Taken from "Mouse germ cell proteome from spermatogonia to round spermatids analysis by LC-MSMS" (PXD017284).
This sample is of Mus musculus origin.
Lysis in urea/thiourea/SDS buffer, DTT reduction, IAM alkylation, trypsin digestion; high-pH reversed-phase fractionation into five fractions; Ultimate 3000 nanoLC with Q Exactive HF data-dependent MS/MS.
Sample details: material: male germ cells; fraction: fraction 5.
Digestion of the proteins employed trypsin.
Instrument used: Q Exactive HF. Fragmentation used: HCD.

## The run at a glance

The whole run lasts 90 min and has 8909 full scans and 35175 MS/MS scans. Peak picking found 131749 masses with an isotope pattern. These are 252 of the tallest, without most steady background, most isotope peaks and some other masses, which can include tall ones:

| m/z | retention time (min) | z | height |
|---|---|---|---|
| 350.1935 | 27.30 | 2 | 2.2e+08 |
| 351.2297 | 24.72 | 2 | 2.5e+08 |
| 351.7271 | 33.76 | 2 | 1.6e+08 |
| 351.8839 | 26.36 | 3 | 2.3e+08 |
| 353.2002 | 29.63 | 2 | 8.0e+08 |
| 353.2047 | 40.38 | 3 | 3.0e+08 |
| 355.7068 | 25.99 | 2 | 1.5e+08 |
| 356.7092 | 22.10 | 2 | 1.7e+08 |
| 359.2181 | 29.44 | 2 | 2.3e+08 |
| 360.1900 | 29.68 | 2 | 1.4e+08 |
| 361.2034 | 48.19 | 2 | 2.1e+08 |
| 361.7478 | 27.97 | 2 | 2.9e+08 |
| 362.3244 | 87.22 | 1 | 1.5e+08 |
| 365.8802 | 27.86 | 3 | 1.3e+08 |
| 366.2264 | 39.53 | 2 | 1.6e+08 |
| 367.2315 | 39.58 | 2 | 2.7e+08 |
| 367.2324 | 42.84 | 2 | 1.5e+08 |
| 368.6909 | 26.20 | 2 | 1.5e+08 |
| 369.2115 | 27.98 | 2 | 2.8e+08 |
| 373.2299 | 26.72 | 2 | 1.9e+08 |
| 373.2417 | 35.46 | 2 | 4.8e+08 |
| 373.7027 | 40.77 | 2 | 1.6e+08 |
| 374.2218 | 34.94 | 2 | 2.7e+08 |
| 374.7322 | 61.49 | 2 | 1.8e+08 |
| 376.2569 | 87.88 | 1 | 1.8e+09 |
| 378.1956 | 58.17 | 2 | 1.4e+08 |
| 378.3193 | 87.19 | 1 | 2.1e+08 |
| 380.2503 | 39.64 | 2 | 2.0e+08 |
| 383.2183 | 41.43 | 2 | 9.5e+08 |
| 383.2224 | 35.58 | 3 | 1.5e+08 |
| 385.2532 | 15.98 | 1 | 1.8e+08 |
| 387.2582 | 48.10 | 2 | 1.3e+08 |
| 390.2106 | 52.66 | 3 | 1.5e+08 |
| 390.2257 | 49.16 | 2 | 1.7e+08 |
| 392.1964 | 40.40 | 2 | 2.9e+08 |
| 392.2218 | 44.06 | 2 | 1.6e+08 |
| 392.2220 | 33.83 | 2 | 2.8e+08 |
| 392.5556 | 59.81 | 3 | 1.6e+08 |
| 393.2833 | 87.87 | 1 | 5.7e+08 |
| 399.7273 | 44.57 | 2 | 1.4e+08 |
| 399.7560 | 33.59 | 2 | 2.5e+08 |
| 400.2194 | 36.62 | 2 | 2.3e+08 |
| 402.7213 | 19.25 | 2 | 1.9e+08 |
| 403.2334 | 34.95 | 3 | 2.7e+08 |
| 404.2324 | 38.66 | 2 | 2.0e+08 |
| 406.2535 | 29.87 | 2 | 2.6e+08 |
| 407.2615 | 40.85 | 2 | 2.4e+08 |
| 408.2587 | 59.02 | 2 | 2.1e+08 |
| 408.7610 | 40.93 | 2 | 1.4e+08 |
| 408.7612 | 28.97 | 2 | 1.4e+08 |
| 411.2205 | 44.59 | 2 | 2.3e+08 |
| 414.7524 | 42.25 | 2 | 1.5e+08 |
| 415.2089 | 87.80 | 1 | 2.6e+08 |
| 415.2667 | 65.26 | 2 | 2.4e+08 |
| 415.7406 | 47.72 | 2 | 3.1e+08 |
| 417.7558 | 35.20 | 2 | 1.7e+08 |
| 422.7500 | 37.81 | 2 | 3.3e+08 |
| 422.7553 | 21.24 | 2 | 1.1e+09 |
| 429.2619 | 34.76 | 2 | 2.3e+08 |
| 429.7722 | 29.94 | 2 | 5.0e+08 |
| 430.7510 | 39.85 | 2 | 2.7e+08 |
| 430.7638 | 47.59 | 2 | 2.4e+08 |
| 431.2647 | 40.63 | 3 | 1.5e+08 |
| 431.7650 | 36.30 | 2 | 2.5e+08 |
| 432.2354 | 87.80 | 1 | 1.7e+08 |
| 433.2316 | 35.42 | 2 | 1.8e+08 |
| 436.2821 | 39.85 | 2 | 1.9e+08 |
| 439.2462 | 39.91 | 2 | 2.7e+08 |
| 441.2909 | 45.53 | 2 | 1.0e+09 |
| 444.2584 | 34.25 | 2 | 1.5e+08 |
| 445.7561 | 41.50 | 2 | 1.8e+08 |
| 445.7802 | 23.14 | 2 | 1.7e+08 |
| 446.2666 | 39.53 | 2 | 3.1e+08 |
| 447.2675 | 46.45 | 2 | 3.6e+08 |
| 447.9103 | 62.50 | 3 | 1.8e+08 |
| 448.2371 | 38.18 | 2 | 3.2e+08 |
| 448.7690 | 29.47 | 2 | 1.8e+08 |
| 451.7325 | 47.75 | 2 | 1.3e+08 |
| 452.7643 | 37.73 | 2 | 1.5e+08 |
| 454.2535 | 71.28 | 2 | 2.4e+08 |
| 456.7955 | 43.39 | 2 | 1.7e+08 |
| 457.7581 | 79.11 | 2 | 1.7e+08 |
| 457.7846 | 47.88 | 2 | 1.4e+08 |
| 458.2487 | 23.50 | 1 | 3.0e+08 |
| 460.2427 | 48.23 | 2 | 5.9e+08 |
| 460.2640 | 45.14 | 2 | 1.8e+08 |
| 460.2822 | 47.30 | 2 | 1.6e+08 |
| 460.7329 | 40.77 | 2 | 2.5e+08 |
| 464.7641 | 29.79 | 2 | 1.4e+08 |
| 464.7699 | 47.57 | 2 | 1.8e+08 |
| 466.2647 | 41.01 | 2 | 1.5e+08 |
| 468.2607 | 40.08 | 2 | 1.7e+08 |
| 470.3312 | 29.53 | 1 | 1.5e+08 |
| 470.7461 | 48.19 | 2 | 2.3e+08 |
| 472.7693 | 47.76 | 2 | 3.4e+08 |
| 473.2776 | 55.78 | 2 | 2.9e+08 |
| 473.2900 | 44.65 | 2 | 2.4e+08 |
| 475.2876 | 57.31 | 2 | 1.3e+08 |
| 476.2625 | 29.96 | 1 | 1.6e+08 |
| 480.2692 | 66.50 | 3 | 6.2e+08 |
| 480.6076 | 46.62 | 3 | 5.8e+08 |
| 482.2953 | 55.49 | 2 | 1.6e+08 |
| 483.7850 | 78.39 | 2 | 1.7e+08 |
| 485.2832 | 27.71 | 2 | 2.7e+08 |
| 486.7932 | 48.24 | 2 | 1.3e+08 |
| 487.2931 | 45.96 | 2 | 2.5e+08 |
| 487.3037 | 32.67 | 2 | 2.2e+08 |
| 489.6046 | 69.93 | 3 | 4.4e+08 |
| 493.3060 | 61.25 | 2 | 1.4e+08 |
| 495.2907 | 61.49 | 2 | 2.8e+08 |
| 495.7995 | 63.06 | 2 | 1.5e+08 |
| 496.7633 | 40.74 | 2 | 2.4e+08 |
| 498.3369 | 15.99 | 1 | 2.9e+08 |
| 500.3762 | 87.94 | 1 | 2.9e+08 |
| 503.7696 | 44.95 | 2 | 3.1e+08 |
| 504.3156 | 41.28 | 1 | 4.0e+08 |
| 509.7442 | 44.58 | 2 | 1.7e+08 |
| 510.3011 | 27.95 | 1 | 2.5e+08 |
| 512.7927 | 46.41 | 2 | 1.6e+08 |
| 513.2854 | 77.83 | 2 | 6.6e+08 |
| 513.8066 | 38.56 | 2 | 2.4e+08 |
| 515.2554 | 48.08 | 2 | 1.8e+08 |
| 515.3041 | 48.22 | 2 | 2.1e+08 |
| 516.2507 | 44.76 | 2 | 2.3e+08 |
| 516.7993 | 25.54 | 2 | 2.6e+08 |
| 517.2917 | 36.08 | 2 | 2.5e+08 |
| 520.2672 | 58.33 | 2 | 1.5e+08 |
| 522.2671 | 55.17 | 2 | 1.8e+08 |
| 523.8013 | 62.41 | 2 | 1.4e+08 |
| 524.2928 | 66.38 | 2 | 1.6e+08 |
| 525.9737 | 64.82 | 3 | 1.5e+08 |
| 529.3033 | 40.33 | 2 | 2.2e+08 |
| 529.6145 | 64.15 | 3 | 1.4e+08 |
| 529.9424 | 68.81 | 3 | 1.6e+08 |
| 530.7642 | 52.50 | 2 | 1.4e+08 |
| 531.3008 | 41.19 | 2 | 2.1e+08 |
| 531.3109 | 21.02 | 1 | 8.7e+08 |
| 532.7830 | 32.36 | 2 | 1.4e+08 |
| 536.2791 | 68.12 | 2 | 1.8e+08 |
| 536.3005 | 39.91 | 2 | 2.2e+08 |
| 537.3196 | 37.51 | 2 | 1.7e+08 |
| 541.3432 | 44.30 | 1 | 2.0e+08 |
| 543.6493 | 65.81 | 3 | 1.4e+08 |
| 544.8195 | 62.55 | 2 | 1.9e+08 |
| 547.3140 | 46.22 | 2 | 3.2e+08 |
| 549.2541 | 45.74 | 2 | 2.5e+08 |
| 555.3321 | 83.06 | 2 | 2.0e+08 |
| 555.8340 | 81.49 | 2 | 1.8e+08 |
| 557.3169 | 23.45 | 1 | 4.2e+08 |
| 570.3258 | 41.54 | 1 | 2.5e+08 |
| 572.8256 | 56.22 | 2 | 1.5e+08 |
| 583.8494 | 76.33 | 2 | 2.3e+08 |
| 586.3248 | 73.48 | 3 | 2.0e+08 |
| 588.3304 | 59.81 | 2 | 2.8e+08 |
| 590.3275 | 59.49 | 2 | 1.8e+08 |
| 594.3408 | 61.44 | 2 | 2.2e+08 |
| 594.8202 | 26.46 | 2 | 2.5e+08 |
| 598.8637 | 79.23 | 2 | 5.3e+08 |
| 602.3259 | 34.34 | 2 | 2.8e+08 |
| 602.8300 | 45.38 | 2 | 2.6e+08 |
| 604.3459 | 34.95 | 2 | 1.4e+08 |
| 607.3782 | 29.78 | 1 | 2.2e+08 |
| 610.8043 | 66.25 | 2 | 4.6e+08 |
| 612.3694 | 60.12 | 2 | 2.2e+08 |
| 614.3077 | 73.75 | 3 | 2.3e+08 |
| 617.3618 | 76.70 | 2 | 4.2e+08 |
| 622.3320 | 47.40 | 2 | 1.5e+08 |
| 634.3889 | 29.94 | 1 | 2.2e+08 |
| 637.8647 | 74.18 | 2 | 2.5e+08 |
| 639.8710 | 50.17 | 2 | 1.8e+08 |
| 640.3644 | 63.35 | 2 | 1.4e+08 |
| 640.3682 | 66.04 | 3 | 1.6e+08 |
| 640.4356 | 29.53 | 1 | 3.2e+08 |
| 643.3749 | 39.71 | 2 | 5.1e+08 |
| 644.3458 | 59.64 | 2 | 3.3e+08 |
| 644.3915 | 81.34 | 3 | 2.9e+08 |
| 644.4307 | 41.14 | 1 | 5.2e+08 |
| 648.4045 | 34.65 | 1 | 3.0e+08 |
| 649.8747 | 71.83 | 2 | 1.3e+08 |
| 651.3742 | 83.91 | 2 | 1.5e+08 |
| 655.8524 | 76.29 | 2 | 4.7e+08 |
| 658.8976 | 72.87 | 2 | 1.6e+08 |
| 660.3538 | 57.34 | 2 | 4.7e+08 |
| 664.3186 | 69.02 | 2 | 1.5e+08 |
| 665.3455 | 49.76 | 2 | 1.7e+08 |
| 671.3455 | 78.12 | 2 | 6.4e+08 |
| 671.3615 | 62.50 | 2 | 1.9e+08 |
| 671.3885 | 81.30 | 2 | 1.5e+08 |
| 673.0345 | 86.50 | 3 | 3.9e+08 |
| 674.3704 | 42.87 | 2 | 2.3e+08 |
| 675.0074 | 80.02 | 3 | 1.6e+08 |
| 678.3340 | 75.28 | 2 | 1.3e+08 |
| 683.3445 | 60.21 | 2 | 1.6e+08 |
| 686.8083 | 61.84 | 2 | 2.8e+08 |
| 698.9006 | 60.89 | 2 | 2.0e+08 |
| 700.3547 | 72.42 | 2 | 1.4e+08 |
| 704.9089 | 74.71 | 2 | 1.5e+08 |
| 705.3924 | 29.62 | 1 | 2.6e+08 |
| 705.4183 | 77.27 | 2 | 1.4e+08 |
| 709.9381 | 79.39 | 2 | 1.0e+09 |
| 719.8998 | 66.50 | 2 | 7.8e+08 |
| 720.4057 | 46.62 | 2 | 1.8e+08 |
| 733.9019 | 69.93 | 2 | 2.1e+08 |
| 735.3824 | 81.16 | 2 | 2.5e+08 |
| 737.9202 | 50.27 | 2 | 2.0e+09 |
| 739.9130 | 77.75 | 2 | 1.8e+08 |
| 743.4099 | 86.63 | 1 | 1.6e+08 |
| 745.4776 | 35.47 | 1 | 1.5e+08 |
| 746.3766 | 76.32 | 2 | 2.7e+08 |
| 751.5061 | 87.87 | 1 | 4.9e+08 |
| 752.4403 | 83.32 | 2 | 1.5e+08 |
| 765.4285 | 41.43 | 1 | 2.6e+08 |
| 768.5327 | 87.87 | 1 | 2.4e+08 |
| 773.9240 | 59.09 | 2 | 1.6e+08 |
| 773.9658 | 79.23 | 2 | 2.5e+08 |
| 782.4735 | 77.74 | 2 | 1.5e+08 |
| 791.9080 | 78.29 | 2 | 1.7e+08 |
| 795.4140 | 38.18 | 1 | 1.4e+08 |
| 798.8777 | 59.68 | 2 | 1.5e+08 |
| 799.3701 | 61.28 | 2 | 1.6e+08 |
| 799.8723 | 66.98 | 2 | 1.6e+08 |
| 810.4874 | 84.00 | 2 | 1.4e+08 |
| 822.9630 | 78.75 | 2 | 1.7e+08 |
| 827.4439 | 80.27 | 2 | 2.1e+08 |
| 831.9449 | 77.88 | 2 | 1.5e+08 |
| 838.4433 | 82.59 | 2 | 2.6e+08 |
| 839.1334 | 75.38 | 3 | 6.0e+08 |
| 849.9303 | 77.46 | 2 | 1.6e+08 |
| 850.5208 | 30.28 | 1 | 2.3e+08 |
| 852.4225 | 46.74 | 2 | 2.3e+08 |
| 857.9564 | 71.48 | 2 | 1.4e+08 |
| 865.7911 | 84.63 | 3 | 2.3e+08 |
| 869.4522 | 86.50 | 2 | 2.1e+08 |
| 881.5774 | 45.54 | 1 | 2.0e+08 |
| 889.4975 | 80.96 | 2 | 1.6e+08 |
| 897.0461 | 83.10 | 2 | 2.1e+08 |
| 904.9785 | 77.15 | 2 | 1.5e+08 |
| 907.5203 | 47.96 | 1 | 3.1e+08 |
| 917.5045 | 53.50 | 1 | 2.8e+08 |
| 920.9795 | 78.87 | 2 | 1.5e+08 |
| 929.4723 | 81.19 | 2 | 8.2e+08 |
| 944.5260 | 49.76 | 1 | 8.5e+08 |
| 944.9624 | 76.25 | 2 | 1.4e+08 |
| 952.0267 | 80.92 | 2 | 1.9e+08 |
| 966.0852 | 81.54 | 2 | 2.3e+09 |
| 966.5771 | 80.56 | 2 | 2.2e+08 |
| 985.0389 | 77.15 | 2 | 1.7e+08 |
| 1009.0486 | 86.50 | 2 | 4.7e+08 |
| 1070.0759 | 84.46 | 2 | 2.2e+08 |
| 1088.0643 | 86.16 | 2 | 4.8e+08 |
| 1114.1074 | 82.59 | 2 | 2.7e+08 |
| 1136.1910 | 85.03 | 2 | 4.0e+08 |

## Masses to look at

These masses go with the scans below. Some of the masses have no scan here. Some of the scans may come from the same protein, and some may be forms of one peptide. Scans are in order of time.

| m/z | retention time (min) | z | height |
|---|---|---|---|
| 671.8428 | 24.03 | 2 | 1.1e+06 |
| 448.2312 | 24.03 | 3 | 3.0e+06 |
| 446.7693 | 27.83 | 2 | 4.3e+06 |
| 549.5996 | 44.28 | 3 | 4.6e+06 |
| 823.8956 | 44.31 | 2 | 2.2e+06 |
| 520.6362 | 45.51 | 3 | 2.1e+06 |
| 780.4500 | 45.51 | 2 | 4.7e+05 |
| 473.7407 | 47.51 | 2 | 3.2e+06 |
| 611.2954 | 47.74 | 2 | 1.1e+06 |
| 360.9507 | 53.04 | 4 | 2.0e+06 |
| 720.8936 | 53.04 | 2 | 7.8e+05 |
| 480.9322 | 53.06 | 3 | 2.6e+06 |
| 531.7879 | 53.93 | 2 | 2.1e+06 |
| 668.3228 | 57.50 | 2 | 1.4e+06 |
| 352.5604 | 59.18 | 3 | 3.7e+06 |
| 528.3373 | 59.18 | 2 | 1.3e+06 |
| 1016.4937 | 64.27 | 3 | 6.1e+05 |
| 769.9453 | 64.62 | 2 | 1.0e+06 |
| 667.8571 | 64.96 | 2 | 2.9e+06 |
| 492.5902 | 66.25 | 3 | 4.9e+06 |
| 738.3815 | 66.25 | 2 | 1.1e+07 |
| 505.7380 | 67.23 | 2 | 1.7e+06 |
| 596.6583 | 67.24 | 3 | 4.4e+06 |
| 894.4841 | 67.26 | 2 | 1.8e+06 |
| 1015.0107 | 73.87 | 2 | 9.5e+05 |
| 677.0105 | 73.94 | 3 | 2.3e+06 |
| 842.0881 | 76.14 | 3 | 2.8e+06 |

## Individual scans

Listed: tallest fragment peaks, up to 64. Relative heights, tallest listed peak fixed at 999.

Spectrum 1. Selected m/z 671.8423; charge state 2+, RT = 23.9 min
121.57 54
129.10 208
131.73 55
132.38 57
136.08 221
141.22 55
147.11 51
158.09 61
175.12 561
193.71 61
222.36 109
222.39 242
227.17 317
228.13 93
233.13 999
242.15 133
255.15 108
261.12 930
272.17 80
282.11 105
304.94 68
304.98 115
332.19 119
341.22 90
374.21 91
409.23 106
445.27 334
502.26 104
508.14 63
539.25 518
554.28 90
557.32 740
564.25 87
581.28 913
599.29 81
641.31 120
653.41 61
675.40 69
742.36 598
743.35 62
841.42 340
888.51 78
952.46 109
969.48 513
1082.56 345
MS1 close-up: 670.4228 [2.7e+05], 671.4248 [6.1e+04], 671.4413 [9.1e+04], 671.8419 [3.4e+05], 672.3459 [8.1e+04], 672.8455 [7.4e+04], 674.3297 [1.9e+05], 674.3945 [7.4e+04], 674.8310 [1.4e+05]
Possible sequences: {"PYIQVTSHQNR": 0.99}
Source protein: Ubiquitin-like modifier-activating enzyme 1 (Uba1, Q02053)
Identified fragments: a(2)+ = 233.13; b(2)+ = 261.12; y(6)+ = 742.36; y(1)+ = 175.12; y(8)+ = 969.48; y(9)+ = 1082.56; y(7)+ = 841.42; Imm-Y = 136.08; internal-IQ = 242.15; y(5)+ = 641.31; y(8)-NH3+ = 952.46; b(4)+ = 502.26; internal-QV = 228.13; b(3)+ = 374.21; y(4)+ = 554.28; internal-IQV = 341.22; y(1)-NH3+ = 158.09

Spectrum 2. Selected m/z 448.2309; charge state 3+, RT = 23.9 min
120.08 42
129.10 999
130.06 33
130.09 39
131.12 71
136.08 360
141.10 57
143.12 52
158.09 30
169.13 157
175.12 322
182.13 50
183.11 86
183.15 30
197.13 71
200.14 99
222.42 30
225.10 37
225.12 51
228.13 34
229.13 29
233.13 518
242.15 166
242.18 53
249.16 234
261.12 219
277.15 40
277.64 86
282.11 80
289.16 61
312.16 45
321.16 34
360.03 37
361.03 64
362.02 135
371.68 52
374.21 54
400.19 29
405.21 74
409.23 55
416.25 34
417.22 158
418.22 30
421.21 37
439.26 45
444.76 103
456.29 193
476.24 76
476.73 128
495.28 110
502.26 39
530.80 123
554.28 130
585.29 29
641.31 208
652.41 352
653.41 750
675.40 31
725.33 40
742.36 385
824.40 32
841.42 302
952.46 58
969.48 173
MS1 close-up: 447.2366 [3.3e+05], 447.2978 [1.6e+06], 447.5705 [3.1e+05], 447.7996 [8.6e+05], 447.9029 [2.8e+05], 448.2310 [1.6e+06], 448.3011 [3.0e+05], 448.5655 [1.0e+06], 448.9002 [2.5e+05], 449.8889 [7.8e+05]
Same neutral mass as scan 1, in a different charge state and at about the same time. Recurring here: scan 1's b(3)+, b(4)+, y(1)+, y(4)+, y(5)+, y(6)+, y(7)+ and y(8)+.
Possible sequences: {"PYIQVTSHQNR": 0.99}
Source protein: Ubiquitin-like modifier-activating enzyme 1 (Uba1, Q02053)
Identified fragments: a(2)+ = 233.13; y(6)+ = 742.36; Imm-Y = 136.08; y(1)+ = 175.12; y(7)+ = 841.42; internal-YI-CO = 249.16; b(2)+ = 261.12; y(5)+ = 641.31; y(8)+ = 969.48; internal-IQ = 242.15; y(3)+ = 417.22; y(4)+ = 554.28; y(8)-NH3++ = 476.73; internal-QV-CO = 200.14; y(4)++ = 277.64; y(8)-H2O++ = 476.24; internal-YIQ = 405.21; y(2)+ = 289.16; y(8)-NH3+ = 952.46; b(3)+ = 374.21; y(6)++ = 371.68; y(5)-H2O++ = 312.16; internal-YI = 277.15; y(6)-NH3+ = 725.33; b(4)+ = 502.26; internal-SH = 225.10; y(7)++ = 421.21; internal-QV = 228.13; y(5)++ = 321.16; y(7)-NH3+ = 824.40; y(1)-NH3+ = 158.09; y(3)-NH3+ = 400.19

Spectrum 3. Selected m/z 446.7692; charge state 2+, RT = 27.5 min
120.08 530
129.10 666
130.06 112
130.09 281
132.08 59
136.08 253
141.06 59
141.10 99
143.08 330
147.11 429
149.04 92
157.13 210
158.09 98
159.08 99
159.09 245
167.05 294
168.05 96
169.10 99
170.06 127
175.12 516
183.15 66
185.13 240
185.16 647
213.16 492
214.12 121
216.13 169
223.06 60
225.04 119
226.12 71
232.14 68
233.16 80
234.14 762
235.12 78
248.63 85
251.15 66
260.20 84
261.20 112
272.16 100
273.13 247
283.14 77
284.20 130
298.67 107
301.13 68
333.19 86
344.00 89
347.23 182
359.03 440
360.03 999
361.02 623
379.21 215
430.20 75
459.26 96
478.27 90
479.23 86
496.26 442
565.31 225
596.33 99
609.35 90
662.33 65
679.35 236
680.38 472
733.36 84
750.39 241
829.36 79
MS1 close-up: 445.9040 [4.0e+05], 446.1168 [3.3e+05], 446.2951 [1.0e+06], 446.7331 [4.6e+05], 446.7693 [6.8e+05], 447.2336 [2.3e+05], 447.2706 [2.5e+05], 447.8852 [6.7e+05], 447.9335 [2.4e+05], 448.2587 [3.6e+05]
Possible sequences: {"VLALPSHR": 0.95}
Source protein: RNA-binding protein 28 (Rbm28, Q8CGC6)
Identified fragments: a(2)+ = 185.16; y(1)+ = 175.12; b(2)+ = 213.16; y(6)+ = 680.38; y(4)+ = 496.26; b(3)+ = 284.20; y(1)-NH3+ = 158.09; y(5)+ = 609.35; y(4)++ = 248.63

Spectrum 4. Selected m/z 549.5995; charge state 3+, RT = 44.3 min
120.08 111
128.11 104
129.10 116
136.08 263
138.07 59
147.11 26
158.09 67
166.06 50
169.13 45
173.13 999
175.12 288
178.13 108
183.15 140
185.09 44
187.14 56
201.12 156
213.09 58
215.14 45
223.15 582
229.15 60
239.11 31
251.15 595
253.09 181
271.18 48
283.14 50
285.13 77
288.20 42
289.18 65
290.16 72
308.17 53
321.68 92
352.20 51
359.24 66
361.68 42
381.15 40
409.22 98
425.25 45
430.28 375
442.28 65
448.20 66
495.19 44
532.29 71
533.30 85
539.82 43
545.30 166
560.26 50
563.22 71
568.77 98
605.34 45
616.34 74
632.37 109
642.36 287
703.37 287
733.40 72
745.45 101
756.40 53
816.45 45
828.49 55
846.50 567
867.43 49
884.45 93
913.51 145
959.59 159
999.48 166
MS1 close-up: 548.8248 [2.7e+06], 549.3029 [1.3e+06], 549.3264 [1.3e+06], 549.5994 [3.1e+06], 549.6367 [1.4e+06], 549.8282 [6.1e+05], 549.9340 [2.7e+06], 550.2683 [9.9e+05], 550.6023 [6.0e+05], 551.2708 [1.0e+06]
Possible sequences: {"SIYFHDQNPDAALR": 0.99}
Source protein: Coatomer subunit epsilon (Cope, O89079)
Identified fragments: a(2)+ = 173.13; y(4)+ = 430.28; y(1)+ = 175.12; y(6)+ = 642.36; Imm-Y = 136.08; internal-HD = 253.09; y(5)+ = 545.30; y(9)+ = 999.48; b(2)+ = 201.12; Imm-F = 120.08; y(10)++ = 568.77; y(8)+ = 884.45; y(6)++ = 321.68; internal-FH = 285.13; internal-YFHD = 563.22; y(1)-NH3+ = 158.09; y(3)+ = 359.24; internal-YFH = 448.20; internal-PD = 213.09; y(7)+ = 756.40; y(10)-NH3++ = 560.26; y(8)-NH3+ = 867.43; y(2)-NH3+ = 271.18; internal-PD-CO = 185.09; internal-HDQN = 495.19; y(2)+ = 288.20; internal-HDQ = 381.15

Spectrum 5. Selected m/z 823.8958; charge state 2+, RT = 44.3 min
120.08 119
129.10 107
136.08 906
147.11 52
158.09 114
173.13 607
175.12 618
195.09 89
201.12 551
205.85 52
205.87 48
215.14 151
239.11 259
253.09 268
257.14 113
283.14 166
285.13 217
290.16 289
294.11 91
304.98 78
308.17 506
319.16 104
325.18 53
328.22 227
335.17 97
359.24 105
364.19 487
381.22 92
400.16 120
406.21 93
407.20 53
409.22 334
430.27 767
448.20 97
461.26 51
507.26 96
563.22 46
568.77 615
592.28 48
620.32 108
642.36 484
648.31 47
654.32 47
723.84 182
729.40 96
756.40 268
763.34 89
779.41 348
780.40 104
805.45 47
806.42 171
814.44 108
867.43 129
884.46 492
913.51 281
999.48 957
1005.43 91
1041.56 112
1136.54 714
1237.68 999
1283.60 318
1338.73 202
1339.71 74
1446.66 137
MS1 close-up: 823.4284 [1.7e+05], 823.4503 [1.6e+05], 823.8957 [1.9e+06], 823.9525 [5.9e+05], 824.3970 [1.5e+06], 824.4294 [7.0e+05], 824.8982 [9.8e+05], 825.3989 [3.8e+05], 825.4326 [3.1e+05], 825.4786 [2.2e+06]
The same neutral mass as scan 4, in a different charge state and at about the same time. Shared peaks include that scan's y(1)+, y(3)+, y(4)+, y(6)+, y(7)+, y(8)+, y(9)+ and y(10)++.
Possible sequences: {"SIYFHDQNPDAALR": 0.99}
Source protein: Coatomer subunit epsilon (Cope, O89079)
Identified fragments: y(9)+ = 999.48; Imm-Y = 136.08; y(4)+ = 430.27; y(10)+ = 1136.54; y(1)+ = 175.12; y(10)++ = 568.77; a(2)+ = 173.13; b(2)+ = 201.12; y(8)+ = 884.46; b(3)+ = 364.19; y(6)+ = 642.36; y(11)+ = 1283.60; internal-HD = 253.09; y(7)+ = 756.40; internal-FH = 285.13; y(12)++ = 723.84; y(12)+ = 1446.66; y(8)-NH3+ = 867.43; internal-FHD = 400.16; Imm-F = 120.08; y(1)-NH3+ = 158.09; internal-FH-CO = 257.14; a(5)+ = 620.32; y(3)+ = 359.24; internal-YFH = 448.20; b(8)+ = 1005.43; b(6)+ = 763.34; b(5)+ = 648.31; internal-YFHD = 563.22

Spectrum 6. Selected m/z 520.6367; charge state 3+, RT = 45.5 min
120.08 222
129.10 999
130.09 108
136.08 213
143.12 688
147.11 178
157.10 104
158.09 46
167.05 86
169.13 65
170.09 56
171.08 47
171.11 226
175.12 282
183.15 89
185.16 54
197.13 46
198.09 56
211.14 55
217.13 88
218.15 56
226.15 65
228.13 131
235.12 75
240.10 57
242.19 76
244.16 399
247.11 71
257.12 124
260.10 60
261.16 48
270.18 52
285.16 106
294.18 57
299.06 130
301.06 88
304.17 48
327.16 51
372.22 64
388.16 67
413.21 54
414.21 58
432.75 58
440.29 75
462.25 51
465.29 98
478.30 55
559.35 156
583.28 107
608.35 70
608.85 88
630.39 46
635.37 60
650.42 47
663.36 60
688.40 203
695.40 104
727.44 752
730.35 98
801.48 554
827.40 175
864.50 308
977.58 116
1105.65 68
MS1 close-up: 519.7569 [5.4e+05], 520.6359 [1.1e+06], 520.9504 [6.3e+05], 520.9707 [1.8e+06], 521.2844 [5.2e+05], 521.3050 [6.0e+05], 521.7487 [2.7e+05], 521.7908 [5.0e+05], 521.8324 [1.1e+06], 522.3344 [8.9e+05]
Possible sequences: {"AVGVQQLHPTLIQR": 0.99}
Source protein: RNA-binding protein 38 (Rbm38, Q62176)
Identified fragments: y(6)+ = 727.44; a(2)+ = 143.12; y(7)+ = 864.50; y(1)+ = 175.12; b(2)+ = 171.11; b(3)+ = 228.13; y(8)+ = 977.58; internal-GVQ = 285.16; y(12)++ = 695.40; y(10)-NH3++ = 608.85; y(10)-H2O++ = 608.35; y(9)+ = 1105.65; y(7)++ = 432.75; internal-GVQQ = 413.21; y(5)+ = 630.39; y(1)-NH3+ = 158.09

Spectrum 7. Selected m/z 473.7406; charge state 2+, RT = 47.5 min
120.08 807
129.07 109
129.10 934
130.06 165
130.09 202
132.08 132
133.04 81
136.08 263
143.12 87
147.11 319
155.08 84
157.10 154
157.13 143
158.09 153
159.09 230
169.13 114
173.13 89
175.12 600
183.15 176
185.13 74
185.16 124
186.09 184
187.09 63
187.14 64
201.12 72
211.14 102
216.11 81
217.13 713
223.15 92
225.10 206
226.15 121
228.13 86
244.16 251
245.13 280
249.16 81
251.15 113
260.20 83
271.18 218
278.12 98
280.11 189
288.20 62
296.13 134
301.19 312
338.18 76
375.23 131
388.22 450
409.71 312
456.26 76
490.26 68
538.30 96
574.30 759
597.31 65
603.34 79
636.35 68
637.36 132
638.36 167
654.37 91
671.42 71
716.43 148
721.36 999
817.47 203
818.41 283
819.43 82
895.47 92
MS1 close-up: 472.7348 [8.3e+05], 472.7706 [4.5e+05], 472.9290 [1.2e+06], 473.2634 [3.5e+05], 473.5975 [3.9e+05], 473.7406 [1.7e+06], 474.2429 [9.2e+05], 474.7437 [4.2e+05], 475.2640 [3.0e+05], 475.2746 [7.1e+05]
Possible sequences: {"GAPFWSGPK": 0.99}
Source protein: Ubiquitin-like modifier-activating enzyme 1 (Uba1, Q02053)
Identified fragments: y(6)+ = 721.36; y(1)-H2O+ = 129.10; Imm-F = 120.08; y(5)+ = 574.30; y(4)+ = 388.22; y(1)+ = 147.11; y(7)++ = 409.71; y(3)+ = 301.19; y(7)+ = 818.41; y(2)+ = 244.16; Imm-W = 159.09; y(1)-NH3+ = 130.09; y(2)-H2O+ = 226.15; b(2)+ = 129.07

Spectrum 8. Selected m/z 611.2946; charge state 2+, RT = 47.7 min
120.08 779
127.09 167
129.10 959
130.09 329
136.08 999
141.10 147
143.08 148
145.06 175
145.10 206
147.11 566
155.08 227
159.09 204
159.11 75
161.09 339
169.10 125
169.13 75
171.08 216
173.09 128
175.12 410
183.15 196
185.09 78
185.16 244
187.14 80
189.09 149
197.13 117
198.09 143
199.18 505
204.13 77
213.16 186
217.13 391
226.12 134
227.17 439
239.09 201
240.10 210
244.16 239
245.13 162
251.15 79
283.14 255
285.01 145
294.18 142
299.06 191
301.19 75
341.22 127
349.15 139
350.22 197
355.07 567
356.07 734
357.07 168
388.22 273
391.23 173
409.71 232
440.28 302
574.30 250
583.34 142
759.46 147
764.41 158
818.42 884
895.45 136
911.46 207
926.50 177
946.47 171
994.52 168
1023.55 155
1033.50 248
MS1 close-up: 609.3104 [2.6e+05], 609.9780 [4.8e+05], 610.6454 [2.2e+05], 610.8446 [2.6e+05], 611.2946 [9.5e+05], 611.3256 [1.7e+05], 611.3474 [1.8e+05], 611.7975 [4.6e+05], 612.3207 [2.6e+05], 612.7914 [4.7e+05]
Against scan 7, the neutral mass is about 275.11 Da heavier. Shared peaks include scan 7's y(1)+, y(2)+, y(3)+, y(4)+, y(5)+, y(7)+ and y(7)++.
Possible sequences: {"TSSGAPFWSGPK": 0.99}
Source protein: Ubiquitin-like modifier-activating enzyme 1 (Uba1, Q02053)
Identified fragments: y(1)-H2O+ = 129.10; y(7)+ = 818.42; Imm-F = 120.08; y(1)+ = 147.11; a(2)+ = 161.09; y(1)-NH3+ = 130.09; y(4)+ = 388.22; y(5)+ = 574.30; y(10)+ = 1033.50; y(2)+ = 244.16; y(7)++ = 409.71; b(2)-H2O+ = 171.08; Imm-W = 159.09; y(9)+ = 946.47; b(2)+ = 189.09; internal-GAP = 226.12; y(3)+ = 301.19

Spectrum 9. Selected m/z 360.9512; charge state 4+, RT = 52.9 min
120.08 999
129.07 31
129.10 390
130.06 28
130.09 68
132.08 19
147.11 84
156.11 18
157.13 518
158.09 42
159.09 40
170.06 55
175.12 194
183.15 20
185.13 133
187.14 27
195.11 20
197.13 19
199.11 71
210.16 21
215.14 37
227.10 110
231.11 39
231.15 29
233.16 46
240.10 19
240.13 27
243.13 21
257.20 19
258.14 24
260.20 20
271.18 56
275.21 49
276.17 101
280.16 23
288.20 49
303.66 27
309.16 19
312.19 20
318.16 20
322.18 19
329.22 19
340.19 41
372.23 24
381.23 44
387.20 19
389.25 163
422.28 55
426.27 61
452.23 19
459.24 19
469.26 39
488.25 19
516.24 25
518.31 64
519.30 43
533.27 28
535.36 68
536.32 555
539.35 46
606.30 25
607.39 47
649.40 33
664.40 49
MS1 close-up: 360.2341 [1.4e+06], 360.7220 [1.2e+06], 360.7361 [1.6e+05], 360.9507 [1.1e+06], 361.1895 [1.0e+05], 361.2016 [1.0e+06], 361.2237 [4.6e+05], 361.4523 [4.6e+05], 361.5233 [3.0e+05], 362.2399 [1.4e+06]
Possible sequences: {"FKEQFPEIFKK": 0.99}
Source protein: MCG1035416 (mCG_1035416, A0ABJ3HKR0)
Identified fragments: Imm-F = 120.08; y(1)-H2O+ = 129.10; b(2)+ = 276.17; y(1)+ = 147.11; y(1)-NH3+ = 130.09; y(4)+ = 535.36; y(3)+ = 422.28; y(5)+ = 664.40; y(2)+ = 275.21; y(6)++ = 381.23; internal-PEI = 340.19; b(4)+ = 533.27; b(4)-NH3+ = 516.24; y(6)-H2O++ = 372.23; y(2)-H2O+ = 257.20; b(3)-H2O+ = 387.20

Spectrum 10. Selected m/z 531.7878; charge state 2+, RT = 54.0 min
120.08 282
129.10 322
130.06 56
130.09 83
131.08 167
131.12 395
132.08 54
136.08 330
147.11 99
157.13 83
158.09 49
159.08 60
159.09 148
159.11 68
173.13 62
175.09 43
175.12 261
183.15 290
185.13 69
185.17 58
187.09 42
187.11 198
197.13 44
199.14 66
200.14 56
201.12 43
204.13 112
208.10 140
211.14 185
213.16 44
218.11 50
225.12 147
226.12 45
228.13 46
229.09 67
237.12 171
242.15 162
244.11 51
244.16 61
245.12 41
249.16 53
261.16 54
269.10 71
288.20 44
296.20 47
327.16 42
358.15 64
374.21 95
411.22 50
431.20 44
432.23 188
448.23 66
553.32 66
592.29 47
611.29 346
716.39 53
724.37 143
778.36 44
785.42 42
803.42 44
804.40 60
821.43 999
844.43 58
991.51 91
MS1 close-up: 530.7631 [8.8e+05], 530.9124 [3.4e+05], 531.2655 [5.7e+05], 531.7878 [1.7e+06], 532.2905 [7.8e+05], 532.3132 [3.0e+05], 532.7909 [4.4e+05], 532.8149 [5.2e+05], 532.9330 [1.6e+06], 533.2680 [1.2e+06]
Possible sequences: {"LQPIYWSR": 0.99}
Source protein: Transcription factor ETV6 (Etv6, P97360)
Identified fragments: y(6)+ = 821.43; y(4)+ = 611.29; Imm-Y = 136.08; y(1)+ = 175.12; b(2)+ = 242.15; Imm-W = 159.09; b(2)-NH3+ = 225.12; y(5)+ = 724.37; internal-PIY = 374.21; y(3)+ = 448.23; y(6)-NH3+ = 804.40; y(6)++ = 411.22; y(1)-NH3+ = 158.09; y(3)-NH3+ = 431.20; y(6)-H2O+ = 803.42; y(2)-NH3+ = 245.12

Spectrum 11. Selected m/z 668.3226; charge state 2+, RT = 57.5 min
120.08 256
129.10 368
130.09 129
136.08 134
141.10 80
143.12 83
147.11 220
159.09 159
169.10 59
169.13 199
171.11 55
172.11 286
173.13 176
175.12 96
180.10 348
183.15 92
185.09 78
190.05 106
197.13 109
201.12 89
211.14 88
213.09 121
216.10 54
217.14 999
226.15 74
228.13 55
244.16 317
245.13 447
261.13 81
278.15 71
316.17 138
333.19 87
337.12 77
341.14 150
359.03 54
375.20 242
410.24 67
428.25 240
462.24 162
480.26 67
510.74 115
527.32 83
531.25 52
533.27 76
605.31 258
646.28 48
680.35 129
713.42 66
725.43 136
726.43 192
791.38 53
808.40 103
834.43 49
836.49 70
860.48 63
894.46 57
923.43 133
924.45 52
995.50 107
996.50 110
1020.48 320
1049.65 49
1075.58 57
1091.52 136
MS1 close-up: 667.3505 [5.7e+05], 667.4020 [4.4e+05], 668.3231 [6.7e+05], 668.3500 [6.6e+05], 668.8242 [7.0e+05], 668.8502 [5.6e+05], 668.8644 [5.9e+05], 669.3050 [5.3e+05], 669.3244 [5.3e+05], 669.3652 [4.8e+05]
Possible sequences: {"MLAPDQFASPMK": 0.99}
Source protein: Sister chromatid cohesion protein PDS5 homolog A (Pds5a, Q6A026)
Identified fragments: a(2)+ = 217.14; b(2)+ = 245.13; y(1)-H2O+ = 129.10; y(9)+ = 1020.48; Imm-F = 120.08; y(3)+ = 375.20; y(1)+ = 147.11; y(4)+ = 462.24; internal-PDQ = 341.14; b(3)+ = 316.17; y(10)+ = 1091.52; y(8)+ = 923.43; y(1)-NH3+ = 130.09; y(6)+ = 680.35; internal-PD = 213.09; y(9)++ = 510.74; y(7)+ = 808.40; y(2)-NH3+ = 261.13; internal-AP-CO = 141.10; internal-SP = 185.09; y(5)+ = 533.27; y(2)+ = 278.15; internal-AP = 169.10; y(7)-NH3+ = 791.38; internal-PDQFAS = 646.28

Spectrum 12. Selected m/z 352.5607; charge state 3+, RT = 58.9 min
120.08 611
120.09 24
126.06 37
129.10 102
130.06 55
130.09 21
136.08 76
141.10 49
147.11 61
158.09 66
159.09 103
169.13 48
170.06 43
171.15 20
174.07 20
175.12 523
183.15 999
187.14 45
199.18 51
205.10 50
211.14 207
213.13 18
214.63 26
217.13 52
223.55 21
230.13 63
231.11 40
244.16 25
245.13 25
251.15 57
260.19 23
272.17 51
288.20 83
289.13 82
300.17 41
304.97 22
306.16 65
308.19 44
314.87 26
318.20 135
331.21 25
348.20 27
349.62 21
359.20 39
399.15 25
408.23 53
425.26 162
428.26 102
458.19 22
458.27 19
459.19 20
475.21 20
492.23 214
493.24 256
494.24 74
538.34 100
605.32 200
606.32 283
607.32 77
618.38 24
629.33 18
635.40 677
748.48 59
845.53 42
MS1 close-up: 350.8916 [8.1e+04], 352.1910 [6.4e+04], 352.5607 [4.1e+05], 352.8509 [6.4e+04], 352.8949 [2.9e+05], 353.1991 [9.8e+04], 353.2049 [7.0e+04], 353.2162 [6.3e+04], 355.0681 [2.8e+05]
Possible sequences: {"LPPLPLHIR": 0.99}
Source protein: Phosphatase and actin regulator 4 (Phactr4, Q501J7)
Identified fragments: a(2)+ = 183.15; y(5)+ = 635.40; y(1)+ = 175.12; b(2)+ = 211.14; y(3)+ = 425.26; y(5)++ = 318.20; y(4)+ = 538.34; y(2)+ = 288.20; y(1)-NH3+ = 158.09; y(6)+ = 748.48; internal-LH = 251.15; y(3)-NH3+ = 408.23; b(3)+ = 308.19; y(7)+ = 845.53; internal-PLH = 348.20; y(8)+++ = 314.87; y(3)++ = 213.13

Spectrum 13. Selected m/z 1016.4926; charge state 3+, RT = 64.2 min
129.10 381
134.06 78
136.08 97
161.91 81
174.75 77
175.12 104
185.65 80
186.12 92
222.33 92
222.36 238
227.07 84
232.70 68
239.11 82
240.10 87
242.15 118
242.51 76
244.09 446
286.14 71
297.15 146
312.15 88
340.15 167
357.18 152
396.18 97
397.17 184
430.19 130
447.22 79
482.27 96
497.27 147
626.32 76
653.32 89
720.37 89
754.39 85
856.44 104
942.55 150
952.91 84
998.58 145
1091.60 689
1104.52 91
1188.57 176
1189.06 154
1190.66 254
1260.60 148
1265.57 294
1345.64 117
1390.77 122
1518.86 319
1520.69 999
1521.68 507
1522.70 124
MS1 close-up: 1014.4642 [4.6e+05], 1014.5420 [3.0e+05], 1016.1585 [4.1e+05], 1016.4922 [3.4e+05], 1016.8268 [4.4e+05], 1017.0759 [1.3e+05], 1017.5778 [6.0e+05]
Possible sequences: {"QDLGLGSPAQLSSSGKPGTPYYSFSATSSR selected as M+1": 0.90}
Source protein: Transcription factor 12 (Tcf12, Q61286)
Identified fragments: y(14)+ = 1520.69; b(2)+ = 244.09; y(11)+ = 1265.57; b(4)-NH3+ = 397.17; y(23)++ = 1188.57; b(3)-NH3+ = 340.15; b(3)+ = 357.18; y(25)++ = 1260.60; internal-PAQLS = 497.27; internal-PAQ = 297.15; y(27)++ = 1345.64; y(1)+ = 175.12; b(4)-H2O+ = 396.18; Imm-Y = 136.08; y(21)++ = 1104.52; b(7)-H2O+ = 653.32; b(2)-NH3+ = 227.07

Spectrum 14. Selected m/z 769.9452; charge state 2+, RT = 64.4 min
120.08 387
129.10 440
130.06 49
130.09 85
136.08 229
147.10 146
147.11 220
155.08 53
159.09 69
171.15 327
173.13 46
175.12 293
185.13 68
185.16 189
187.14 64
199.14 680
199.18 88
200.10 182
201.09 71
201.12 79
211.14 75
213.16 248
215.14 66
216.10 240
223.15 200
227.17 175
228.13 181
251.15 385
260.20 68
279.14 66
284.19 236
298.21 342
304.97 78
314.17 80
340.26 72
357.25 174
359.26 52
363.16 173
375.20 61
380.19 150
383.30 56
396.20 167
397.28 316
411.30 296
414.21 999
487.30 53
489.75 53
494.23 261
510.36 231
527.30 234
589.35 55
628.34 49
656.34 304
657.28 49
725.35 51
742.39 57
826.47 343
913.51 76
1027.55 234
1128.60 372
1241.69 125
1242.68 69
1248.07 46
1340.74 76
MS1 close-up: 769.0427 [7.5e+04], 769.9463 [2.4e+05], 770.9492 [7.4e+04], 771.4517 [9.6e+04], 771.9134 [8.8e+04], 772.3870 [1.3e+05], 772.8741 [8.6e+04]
Possible sequences: {"VVVLTNSPLEAQLR": 0.99}
Source protein: Ubiquitin-like modifier-activating enzyme 1 (Uba1, Q02053)
Identified fragments: b(2)+ = 199.14; y(10)+ = 1128.60; y(7)+ = 826.47; b(3)+ = 298.21; a(2)+ = 171.15; b(4)+ = 411.30; y(1)+ = 175.12; y(9)+ = 1027.55; y(11)+ = 1241.69; internal-LEA = 314.17; y(12)+ = 1340.74; y(8)+ = 913.51; a(4)+ = 383.30; y(4)+ = 487.30

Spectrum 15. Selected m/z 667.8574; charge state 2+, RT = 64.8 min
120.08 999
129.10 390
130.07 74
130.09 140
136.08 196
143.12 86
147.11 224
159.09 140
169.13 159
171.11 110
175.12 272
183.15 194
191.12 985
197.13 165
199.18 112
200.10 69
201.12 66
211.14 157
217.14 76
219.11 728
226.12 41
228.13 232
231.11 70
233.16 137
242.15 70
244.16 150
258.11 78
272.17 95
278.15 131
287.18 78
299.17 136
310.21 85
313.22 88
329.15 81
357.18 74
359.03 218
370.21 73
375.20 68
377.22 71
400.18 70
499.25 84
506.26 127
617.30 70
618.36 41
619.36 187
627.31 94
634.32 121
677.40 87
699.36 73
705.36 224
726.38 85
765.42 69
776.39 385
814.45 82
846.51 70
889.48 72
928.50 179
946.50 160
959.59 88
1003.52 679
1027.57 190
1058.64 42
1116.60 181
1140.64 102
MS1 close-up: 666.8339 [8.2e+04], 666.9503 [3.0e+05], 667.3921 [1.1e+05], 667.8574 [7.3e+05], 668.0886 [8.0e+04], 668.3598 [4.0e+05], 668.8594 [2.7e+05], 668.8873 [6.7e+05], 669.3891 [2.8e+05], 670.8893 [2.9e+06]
Possible sequences: {"AFIGGLAAQEVMK": 0.99}
Source protein: Ubiquitin-like modifier-activating enzyme 1 (Uba1, Q02053)
Identified fragments: Imm-F = 120.08; a(2)+ = 191.12; b(2)+ = 219.11; y(10)+ = 1003.52; y(1)-H2O+ = 129.10; y(7)+ = 776.39; internal-IGG = 228.13; y(1)+ = 147.11; y(6)+ = 705.36; y(11)+ = 1116.60; y(9)-H2O+ = 928.50; y(9)+ = 946.50; y(1)-NH3+ = 130.09; internal-GGLA = 299.17; y(2)+ = 278.15; y(4)+ = 506.26; y(5)+ = 634.32; internal-IG = 171.11; internal-IG-CO = 143.12; internal-AQE = 329.15; internal-QE = 258.11; y(8)+ = 889.48; y(3)+ = 377.22; internal-AAQE = 400.18; internal-GLA = 242.15; y(5)-NH3+ = 617.30; internal-VM = 231.11; internal-AQ = 200.10; internal-FIGG = 375.20

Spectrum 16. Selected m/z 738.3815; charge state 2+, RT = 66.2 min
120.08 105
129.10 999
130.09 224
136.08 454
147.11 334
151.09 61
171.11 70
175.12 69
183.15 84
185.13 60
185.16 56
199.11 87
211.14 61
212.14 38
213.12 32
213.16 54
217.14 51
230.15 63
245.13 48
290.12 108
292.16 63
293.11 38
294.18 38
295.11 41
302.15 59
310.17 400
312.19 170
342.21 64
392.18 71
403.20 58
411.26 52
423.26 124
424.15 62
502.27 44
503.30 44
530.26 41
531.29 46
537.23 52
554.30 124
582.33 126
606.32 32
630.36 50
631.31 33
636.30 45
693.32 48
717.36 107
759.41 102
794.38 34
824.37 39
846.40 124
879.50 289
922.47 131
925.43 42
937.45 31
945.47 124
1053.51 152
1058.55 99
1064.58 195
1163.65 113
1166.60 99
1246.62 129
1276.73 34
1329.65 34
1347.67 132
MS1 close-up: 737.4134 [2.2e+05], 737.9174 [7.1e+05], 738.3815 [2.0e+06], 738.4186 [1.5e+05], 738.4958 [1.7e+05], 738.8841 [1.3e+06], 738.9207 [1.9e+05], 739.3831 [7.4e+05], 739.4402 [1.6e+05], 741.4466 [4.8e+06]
Possible sequences: {"KTGMLVEYMLYK": 0.99}
Source protein: MCG1035416 (mCG_1035416, A0ABJ3HKR0)
Identified fragments: y(1)-H2O+ = 129.10; Imm-Y = 136.08; y(2)+ = 310.17; y(1)+ = 147.11; y(1)-NH3+ = 130.09; b(9)+ = 1053.51; y(11)+ = 1347.67; b(8)+ = 922.47; y(10)+ = 1246.62; y(6)+ = 846.40; y(4)+ = 554.30; y(3)+ = 423.26; y(7)+ = 945.47; internal-TGM = 290.12; y(5)+ = 717.36; b(7)+ = 759.41; y(8)+ = 1058.55; b(10)+ = 1166.60; internal-VEY = 392.18; y(2)-H2O+ = 292.16; b(2)+ = 230.15; internal-EYM = 424.15; internal-GML = 302.15; internal-TGML = 403.20; internal-LV-CO = 185.16; internal-LV = 213.16; internal-EYML = 537.23; internal-ML-CO = 217.14; b(6)+ = 630.36; internal-ML = 245.13; b(5)+ = 531.29; a(5)+ = 503.30; internal-YM = 295.11; internal-EY = 293.11; b(2)-H2O+ = 212.14; b(11)+ = 1329.65; b(2)-NH3+ = 213.12

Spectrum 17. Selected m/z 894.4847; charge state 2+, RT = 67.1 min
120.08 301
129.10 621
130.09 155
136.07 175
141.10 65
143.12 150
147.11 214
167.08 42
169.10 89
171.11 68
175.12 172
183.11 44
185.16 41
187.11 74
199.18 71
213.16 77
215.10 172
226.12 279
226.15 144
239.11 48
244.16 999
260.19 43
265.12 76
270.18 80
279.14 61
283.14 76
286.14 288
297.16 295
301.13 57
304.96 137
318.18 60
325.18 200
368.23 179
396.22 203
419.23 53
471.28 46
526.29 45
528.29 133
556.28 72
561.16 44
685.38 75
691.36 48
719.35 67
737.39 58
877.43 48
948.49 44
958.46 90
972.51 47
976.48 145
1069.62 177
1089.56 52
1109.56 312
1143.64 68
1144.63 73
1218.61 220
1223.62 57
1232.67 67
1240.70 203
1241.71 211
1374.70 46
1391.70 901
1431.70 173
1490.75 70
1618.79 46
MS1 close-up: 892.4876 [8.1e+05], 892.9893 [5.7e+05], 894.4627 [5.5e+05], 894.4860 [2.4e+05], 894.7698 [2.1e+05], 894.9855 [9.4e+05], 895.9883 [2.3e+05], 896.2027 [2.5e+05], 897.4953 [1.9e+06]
Possible sequences: {"AVFTHYGTVLEVNIPK": 0.99}
Source protein: RNA-binding protein 28 (Rbm28, Q8CGC6)
Identified fragments: y(2)+ = 244.16; y(1)-H2O+ = 129.10; Imm-F = 120.08; b(11)+ = 1218.61; y(1)+ = 147.11; internal-NIP = 325.18; y(10)+ = 1069.62; Imm-Y = 136.07; b(13)+ = 1431.70; y(1)-NH3+ = 130.09; a(2)+ = 143.12; b(9)+ = 976.48; y(2)-H2O+ = 226.15; a(5)+ = 528.29; b(9)-H2O+ = 958.46; y(12)++ = 685.38; b(5)+ = 556.28; b(2)+ = 171.11; b(6)+ = 719.35; y(11)+ = 1232.67; b(3)+ = 318.18; b(4)+ = 419.23; b(10)+ = 1089.56; b(8)+ = 877.43; y(4)+ = 471.28; a(9)+ = 948.49

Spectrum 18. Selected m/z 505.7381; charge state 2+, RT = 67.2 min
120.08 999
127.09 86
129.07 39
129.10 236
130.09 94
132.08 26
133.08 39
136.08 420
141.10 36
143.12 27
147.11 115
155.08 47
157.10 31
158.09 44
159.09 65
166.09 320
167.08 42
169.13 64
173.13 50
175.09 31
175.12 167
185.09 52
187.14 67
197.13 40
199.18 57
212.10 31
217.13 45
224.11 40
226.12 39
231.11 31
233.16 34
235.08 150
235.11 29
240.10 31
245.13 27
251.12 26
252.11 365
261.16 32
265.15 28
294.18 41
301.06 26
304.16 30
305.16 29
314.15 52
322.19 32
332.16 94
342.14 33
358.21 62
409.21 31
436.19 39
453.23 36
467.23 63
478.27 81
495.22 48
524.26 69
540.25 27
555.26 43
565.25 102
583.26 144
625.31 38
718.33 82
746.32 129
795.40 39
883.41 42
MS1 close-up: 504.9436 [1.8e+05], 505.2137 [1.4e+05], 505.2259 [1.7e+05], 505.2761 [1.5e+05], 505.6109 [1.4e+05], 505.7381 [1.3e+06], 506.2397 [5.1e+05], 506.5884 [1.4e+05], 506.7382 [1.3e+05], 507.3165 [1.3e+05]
Possible sequences: {"NHPSFYVF": 0.98}
Source protein: ER membrane protein complex subunit 5 (Mmgt1, Q8K273)
Identified fragments: Imm-F = 120.08; Imm-Y = 136.08; b(2)+ = 252.11; y(1)+ = 166.09; b(2)-NH3+ = 235.08; b(5)+ = 583.26; b(6)+ = 746.32; b(5)-H2O+ = 565.25; internal-PSF = 332.16; a(6)+ = 718.33; internal-PS = 185.09; internal-PSFY = 495.22; a(5)+ = 555.26; internal-PS-H2O = 167.08; a(2)+ = 224.11; b(4)+ = 436.19; internal-PS-CO = 157.10; y(2)+ = 265.15

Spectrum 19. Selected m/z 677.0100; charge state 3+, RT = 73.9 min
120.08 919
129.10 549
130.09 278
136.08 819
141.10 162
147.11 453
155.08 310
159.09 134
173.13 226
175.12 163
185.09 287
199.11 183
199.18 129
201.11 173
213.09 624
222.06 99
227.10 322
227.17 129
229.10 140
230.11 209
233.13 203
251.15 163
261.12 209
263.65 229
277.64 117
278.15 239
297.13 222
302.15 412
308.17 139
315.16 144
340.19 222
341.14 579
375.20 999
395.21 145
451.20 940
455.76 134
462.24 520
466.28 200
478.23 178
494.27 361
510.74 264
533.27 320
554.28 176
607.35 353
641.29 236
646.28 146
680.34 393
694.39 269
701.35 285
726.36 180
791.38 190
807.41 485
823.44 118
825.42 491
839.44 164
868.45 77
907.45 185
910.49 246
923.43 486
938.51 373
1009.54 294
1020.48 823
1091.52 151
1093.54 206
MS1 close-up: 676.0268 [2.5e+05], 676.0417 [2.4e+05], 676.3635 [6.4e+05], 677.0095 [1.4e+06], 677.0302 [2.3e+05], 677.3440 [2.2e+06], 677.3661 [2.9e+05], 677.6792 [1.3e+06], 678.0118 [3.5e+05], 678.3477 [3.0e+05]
Compared with scan 11, this peptide measures about 693.38 Da heavier. The peaks in common include that scan's y(3)+, y(4)+, y(5)+, y(6)+, y(8)+, y(9)+, y(9)++ and y(10)+. Shifted by that mass: that scan's b(2)+ to 938.51 (b(9)+ here), b(3)+ to 1009.54 (b(10)+ here).
Possible sequences: {"VSLGHISMLAPDQFASPMK": 0.99}
Source protein: Sister chromatid cohesion protein PDS5 homolog A (Pds5a, Q6A026)
Identified fragments: y(3)+ = 375.20; Imm-F = 120.08; y(9)+ = 1020.48; internal-PD = 213.09; internal-PDQ = 341.14; y(1)-H2O+ = 129.10; y(4)+ = 462.24; b(8)+ = 825.42; y(8)+ = 923.43; b(8)-H2O+ = 807.41; y(1)+ = 147.11; y(6)+ = 680.34; b(9)+ = 938.51; b(5)+ = 494.27; b(6)+ = 607.35; y(5)+ = 533.27; b(10)+ = 1009.54; internal-SP = 185.09; y(1)-NH3+ = 130.09; b(7)+ = 694.39; y(9)++ = 510.74; y(2)+ = 278.15; y(2)-NH3+ = 261.12; a(5)+ = 466.28; y(7)-NH3+ = 791.38; internal-PM-CO = 201.11; internal-HI = 251.15; y(10)+ = 1091.52; internal-PDQFAS = 646.28; internal-PM = 229.10; internal-LGH = 308.17

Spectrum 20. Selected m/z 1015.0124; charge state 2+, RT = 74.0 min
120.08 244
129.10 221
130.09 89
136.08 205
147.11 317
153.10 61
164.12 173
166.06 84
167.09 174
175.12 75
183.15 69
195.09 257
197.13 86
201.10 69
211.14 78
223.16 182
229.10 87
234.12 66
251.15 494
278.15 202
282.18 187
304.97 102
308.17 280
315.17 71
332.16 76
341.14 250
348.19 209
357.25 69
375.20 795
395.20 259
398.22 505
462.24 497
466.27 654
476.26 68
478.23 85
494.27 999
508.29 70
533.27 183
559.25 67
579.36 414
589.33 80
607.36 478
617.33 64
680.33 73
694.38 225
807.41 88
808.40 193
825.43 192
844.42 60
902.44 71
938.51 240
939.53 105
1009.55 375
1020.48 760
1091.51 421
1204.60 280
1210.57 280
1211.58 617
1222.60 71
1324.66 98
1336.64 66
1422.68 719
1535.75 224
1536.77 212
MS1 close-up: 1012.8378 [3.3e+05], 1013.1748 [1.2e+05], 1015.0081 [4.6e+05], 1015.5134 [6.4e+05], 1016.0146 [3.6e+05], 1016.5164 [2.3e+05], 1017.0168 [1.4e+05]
The same neutral mass as scan 19, in a different charge state and at about the same time. Recurring here: that scan's y(1)+, y(2)+, y(3)+, y(4)+, y(5)+, y(6)+, y(9)+ and y(10)+.
Possible sequences: {"VSLGHISMLAPDQFASPMK": 0.99}
Source protein: Sister chromatid cohesion protein PDS5 homolog A (Pds5a, Q6A026)
Identified fragments: b(5)+ = 494.27; y(3)+ = 375.20; y(9)+ = 1020.48; y(13)+ = 1422.68; a(5)+ = 466.27; y(4)+ = 462.24; internal-HI = 251.15; b(6)+ = 607.36; y(10)+ = 1091.51; a(6)+ = 579.36; b(10)+ = 1009.55; y(1)+ = 147.11; y(11)+ = 1204.60; internal-LGH = 308.17; internal-SLGH = 395.20; internal-GH = 195.09; internal-PDQ = 341.14; Imm-F = 120.08; b(9)+ = 938.51; b(7)+ = 694.38; y(14)+ = 1535.75; y(1)-H2O+ = 129.10; y(2)+ = 278.15; y(7)+ = 808.40; b(8)+ = 825.43; b(3)-H2O+ = 282.18; y(5)+ = 533.27; internal-HI-CO = 223.16; internal-GH-CO = 167.09; y(1)-NH3+ = 130.09; b(8)-H2O+ = 807.41; internal-PM = 229.10; b(6)-H2O+ = 589.33; internal-ISM = 332.16; y(6)+ = 680.33; internal-PM-CO = 201.10; b(5)-H2O+ = 476.26; internal-PDQFA = 559.25

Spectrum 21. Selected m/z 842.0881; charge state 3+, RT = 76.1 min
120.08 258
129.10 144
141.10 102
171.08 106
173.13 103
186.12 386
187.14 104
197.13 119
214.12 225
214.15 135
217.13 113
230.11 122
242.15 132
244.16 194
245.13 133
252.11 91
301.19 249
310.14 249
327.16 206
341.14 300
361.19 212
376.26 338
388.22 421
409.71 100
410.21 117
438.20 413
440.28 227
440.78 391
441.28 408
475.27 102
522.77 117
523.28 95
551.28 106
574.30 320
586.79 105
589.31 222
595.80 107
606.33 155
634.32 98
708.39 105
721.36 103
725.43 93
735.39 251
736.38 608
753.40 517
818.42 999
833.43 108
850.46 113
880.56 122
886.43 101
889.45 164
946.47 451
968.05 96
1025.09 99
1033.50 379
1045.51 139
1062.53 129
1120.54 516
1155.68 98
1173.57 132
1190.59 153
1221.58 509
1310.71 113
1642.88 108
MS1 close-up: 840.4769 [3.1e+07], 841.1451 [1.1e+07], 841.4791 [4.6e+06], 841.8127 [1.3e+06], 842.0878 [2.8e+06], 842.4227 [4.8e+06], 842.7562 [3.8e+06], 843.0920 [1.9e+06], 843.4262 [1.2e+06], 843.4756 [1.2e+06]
Relative to scan 8, the neutral mass is about 1302.67 Da heavier. Recurring here: that scan's y(2)+, y(3)+, y(4)+, y(5)+, y(7)+, y(7)++, y(9)+ and y(10)+.
Possible sequences: {"QLLHNFPPDQLTSSGAPFWSGPK": 0.99}
Source protein: Ubiquitin-like modifier-activating enzyme 1 (Uba1, Q02053)
Identified fragments: y(7)+ = 818.42; b(6)-NH3+ = 736.38; b(6)+ = 753.40; y(11)+ = 1120.54; y(12)+ = 1221.58; y(9)+ = 946.47; y(4)+ = 388.22; internal-PPDQ = 438.20; y(10)+ = 1033.50; y(5)+ = 574.30; internal-PDQ = 341.14; Imm-F = 120.08; b(6)-H2O+ = 735.39; y(3)+ = 301.19; internal-PPD = 310.14; b(5)-NH3+ = 589.31; y(6)++ = 361.19; y(2)+ = 244.16; y(8)+ = 889.45; b(5)+ = 606.33; b(10)+ = 1190.59; y(1)-H2O+ = 129.10; b(9)-NH3+ = 1045.51; a(2)+ = 214.15; internal-FP = 245.13; b(2)+ = 242.15; b(9)+ = 1062.53; b(9)-H2O++ = 522.77; internal-FP-CO = 217.13; b(7)+ = 850.46; b(7)-NH3+ = 833.43; b(10)++ = 595.80; internal-PPDQL = 551.28; b(10)-H2O++ = 586.79; y(6)+ = 721.36; y(17)++ = 886.43; y(7)++ = 409.71; internal-HN = 252.11

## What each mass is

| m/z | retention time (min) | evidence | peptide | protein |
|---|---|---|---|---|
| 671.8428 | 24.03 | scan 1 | PYIQVTSHQNR | Uba1 |
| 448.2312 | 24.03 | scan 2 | PYIQVTSHQNR | Uba1 |
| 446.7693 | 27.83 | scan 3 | VLALPSHR | Rbm28 |
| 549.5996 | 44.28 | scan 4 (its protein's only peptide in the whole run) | SIYFHDQNPDAALR | Cope (rests on one peptide) |
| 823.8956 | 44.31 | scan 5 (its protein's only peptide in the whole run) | SIYFHDQNPDAALR | Cope (rests on one peptide) |
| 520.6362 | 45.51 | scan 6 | AVGVQQLHPTLIQR | Rbm38 |
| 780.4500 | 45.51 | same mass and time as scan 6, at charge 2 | AVGVQQLHPTLIQR | Rbm38 |
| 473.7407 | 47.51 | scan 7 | GAPFWSGPK | Uba1 |
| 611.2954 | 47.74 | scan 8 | TSSGAPFWSGPK | Uba1 |
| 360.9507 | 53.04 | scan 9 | FKEQFPEIFKK | MCG1035416 (A0ABJ3HKR0) |
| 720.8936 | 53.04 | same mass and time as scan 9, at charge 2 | FKEQFPEIFKK | MCG1035416 (A0ABJ3HKR0) |
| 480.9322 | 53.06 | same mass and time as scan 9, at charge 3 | FKEQFPEIFKK | MCG1035416 (A0ABJ3HKR0) |
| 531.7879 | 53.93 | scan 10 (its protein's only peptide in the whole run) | LQPIYWSR | Etv6 (rests on one peptide) |
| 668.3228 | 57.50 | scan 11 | MLAPDQFASPMK | Pds5a |
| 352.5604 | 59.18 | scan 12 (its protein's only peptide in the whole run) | LPPLPLHIR | Phactr4 (rests on one peptide) |
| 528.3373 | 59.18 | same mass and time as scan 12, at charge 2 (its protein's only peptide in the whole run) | LPPLPLHIR | Phactr4 (rests on one peptide) |
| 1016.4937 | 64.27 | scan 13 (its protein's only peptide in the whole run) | QDLGLGSPAQLSSSGKPGTPYYSFSATSSR selected as M+1 | Tcf12 (rests on one peptide) |
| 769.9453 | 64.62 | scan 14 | VVVLTNSPLEAQLR | Uba1 |
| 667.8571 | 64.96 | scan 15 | AFIGGLAAQEVMK | Uba1 |
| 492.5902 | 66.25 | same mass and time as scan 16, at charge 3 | KTGMLVEYMLYK | MCG1035416 (A0ABJ3HKR0) |
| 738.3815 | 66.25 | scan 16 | KTGMLVEYMLYK | MCG1035416 (A0ABJ3HKR0) |
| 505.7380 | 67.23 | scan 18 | NHPSFYVF | Mmgt1 |
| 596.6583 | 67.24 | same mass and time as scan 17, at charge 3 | AVFTHYGTVLEVNIPK | Rbm28 |
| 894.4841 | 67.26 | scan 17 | AVFTHYGTVLEVNIPK | Rbm28 |
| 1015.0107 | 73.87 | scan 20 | VSLGHISMLAPDQFASPMK | Pds5a |
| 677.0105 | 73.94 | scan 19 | VSLGHISMLAPDQFASPMK | Pds5a |
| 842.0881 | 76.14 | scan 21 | QLLHNFPPDQLTSSGAPFWSGPK | Uba1 |

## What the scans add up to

- Scans 1, 2, 7, 8, 14, 15 and 21: 6 peptides of Ubiquitin-like modifier-activating enzyme 1 (Uba1, Q02053). These scans cover residues 161-174, 399-411, 541-551 and 724-746 of its 1058 residues.
- Scans 3 and 17: 2 peptides of RNA-binding protein 28 (Rbm28, Q8CGC6). These scans cover residues 132-147 and 660-667 of its 750 residues.
- Scans 9 and 16: 2 peptides of MCG1035416 (mCG_1035416, A0ABJ3HKR0). These scans cover residues 109-120 and 140-150 of its 340 residues.
- Scans 11, 19 and 20: 2 peptides of Sister chromatid cohesion protein PDS5 homolog A (Pds5a, Q6A026). These scans cover residues 777-795 of its 1332 residues.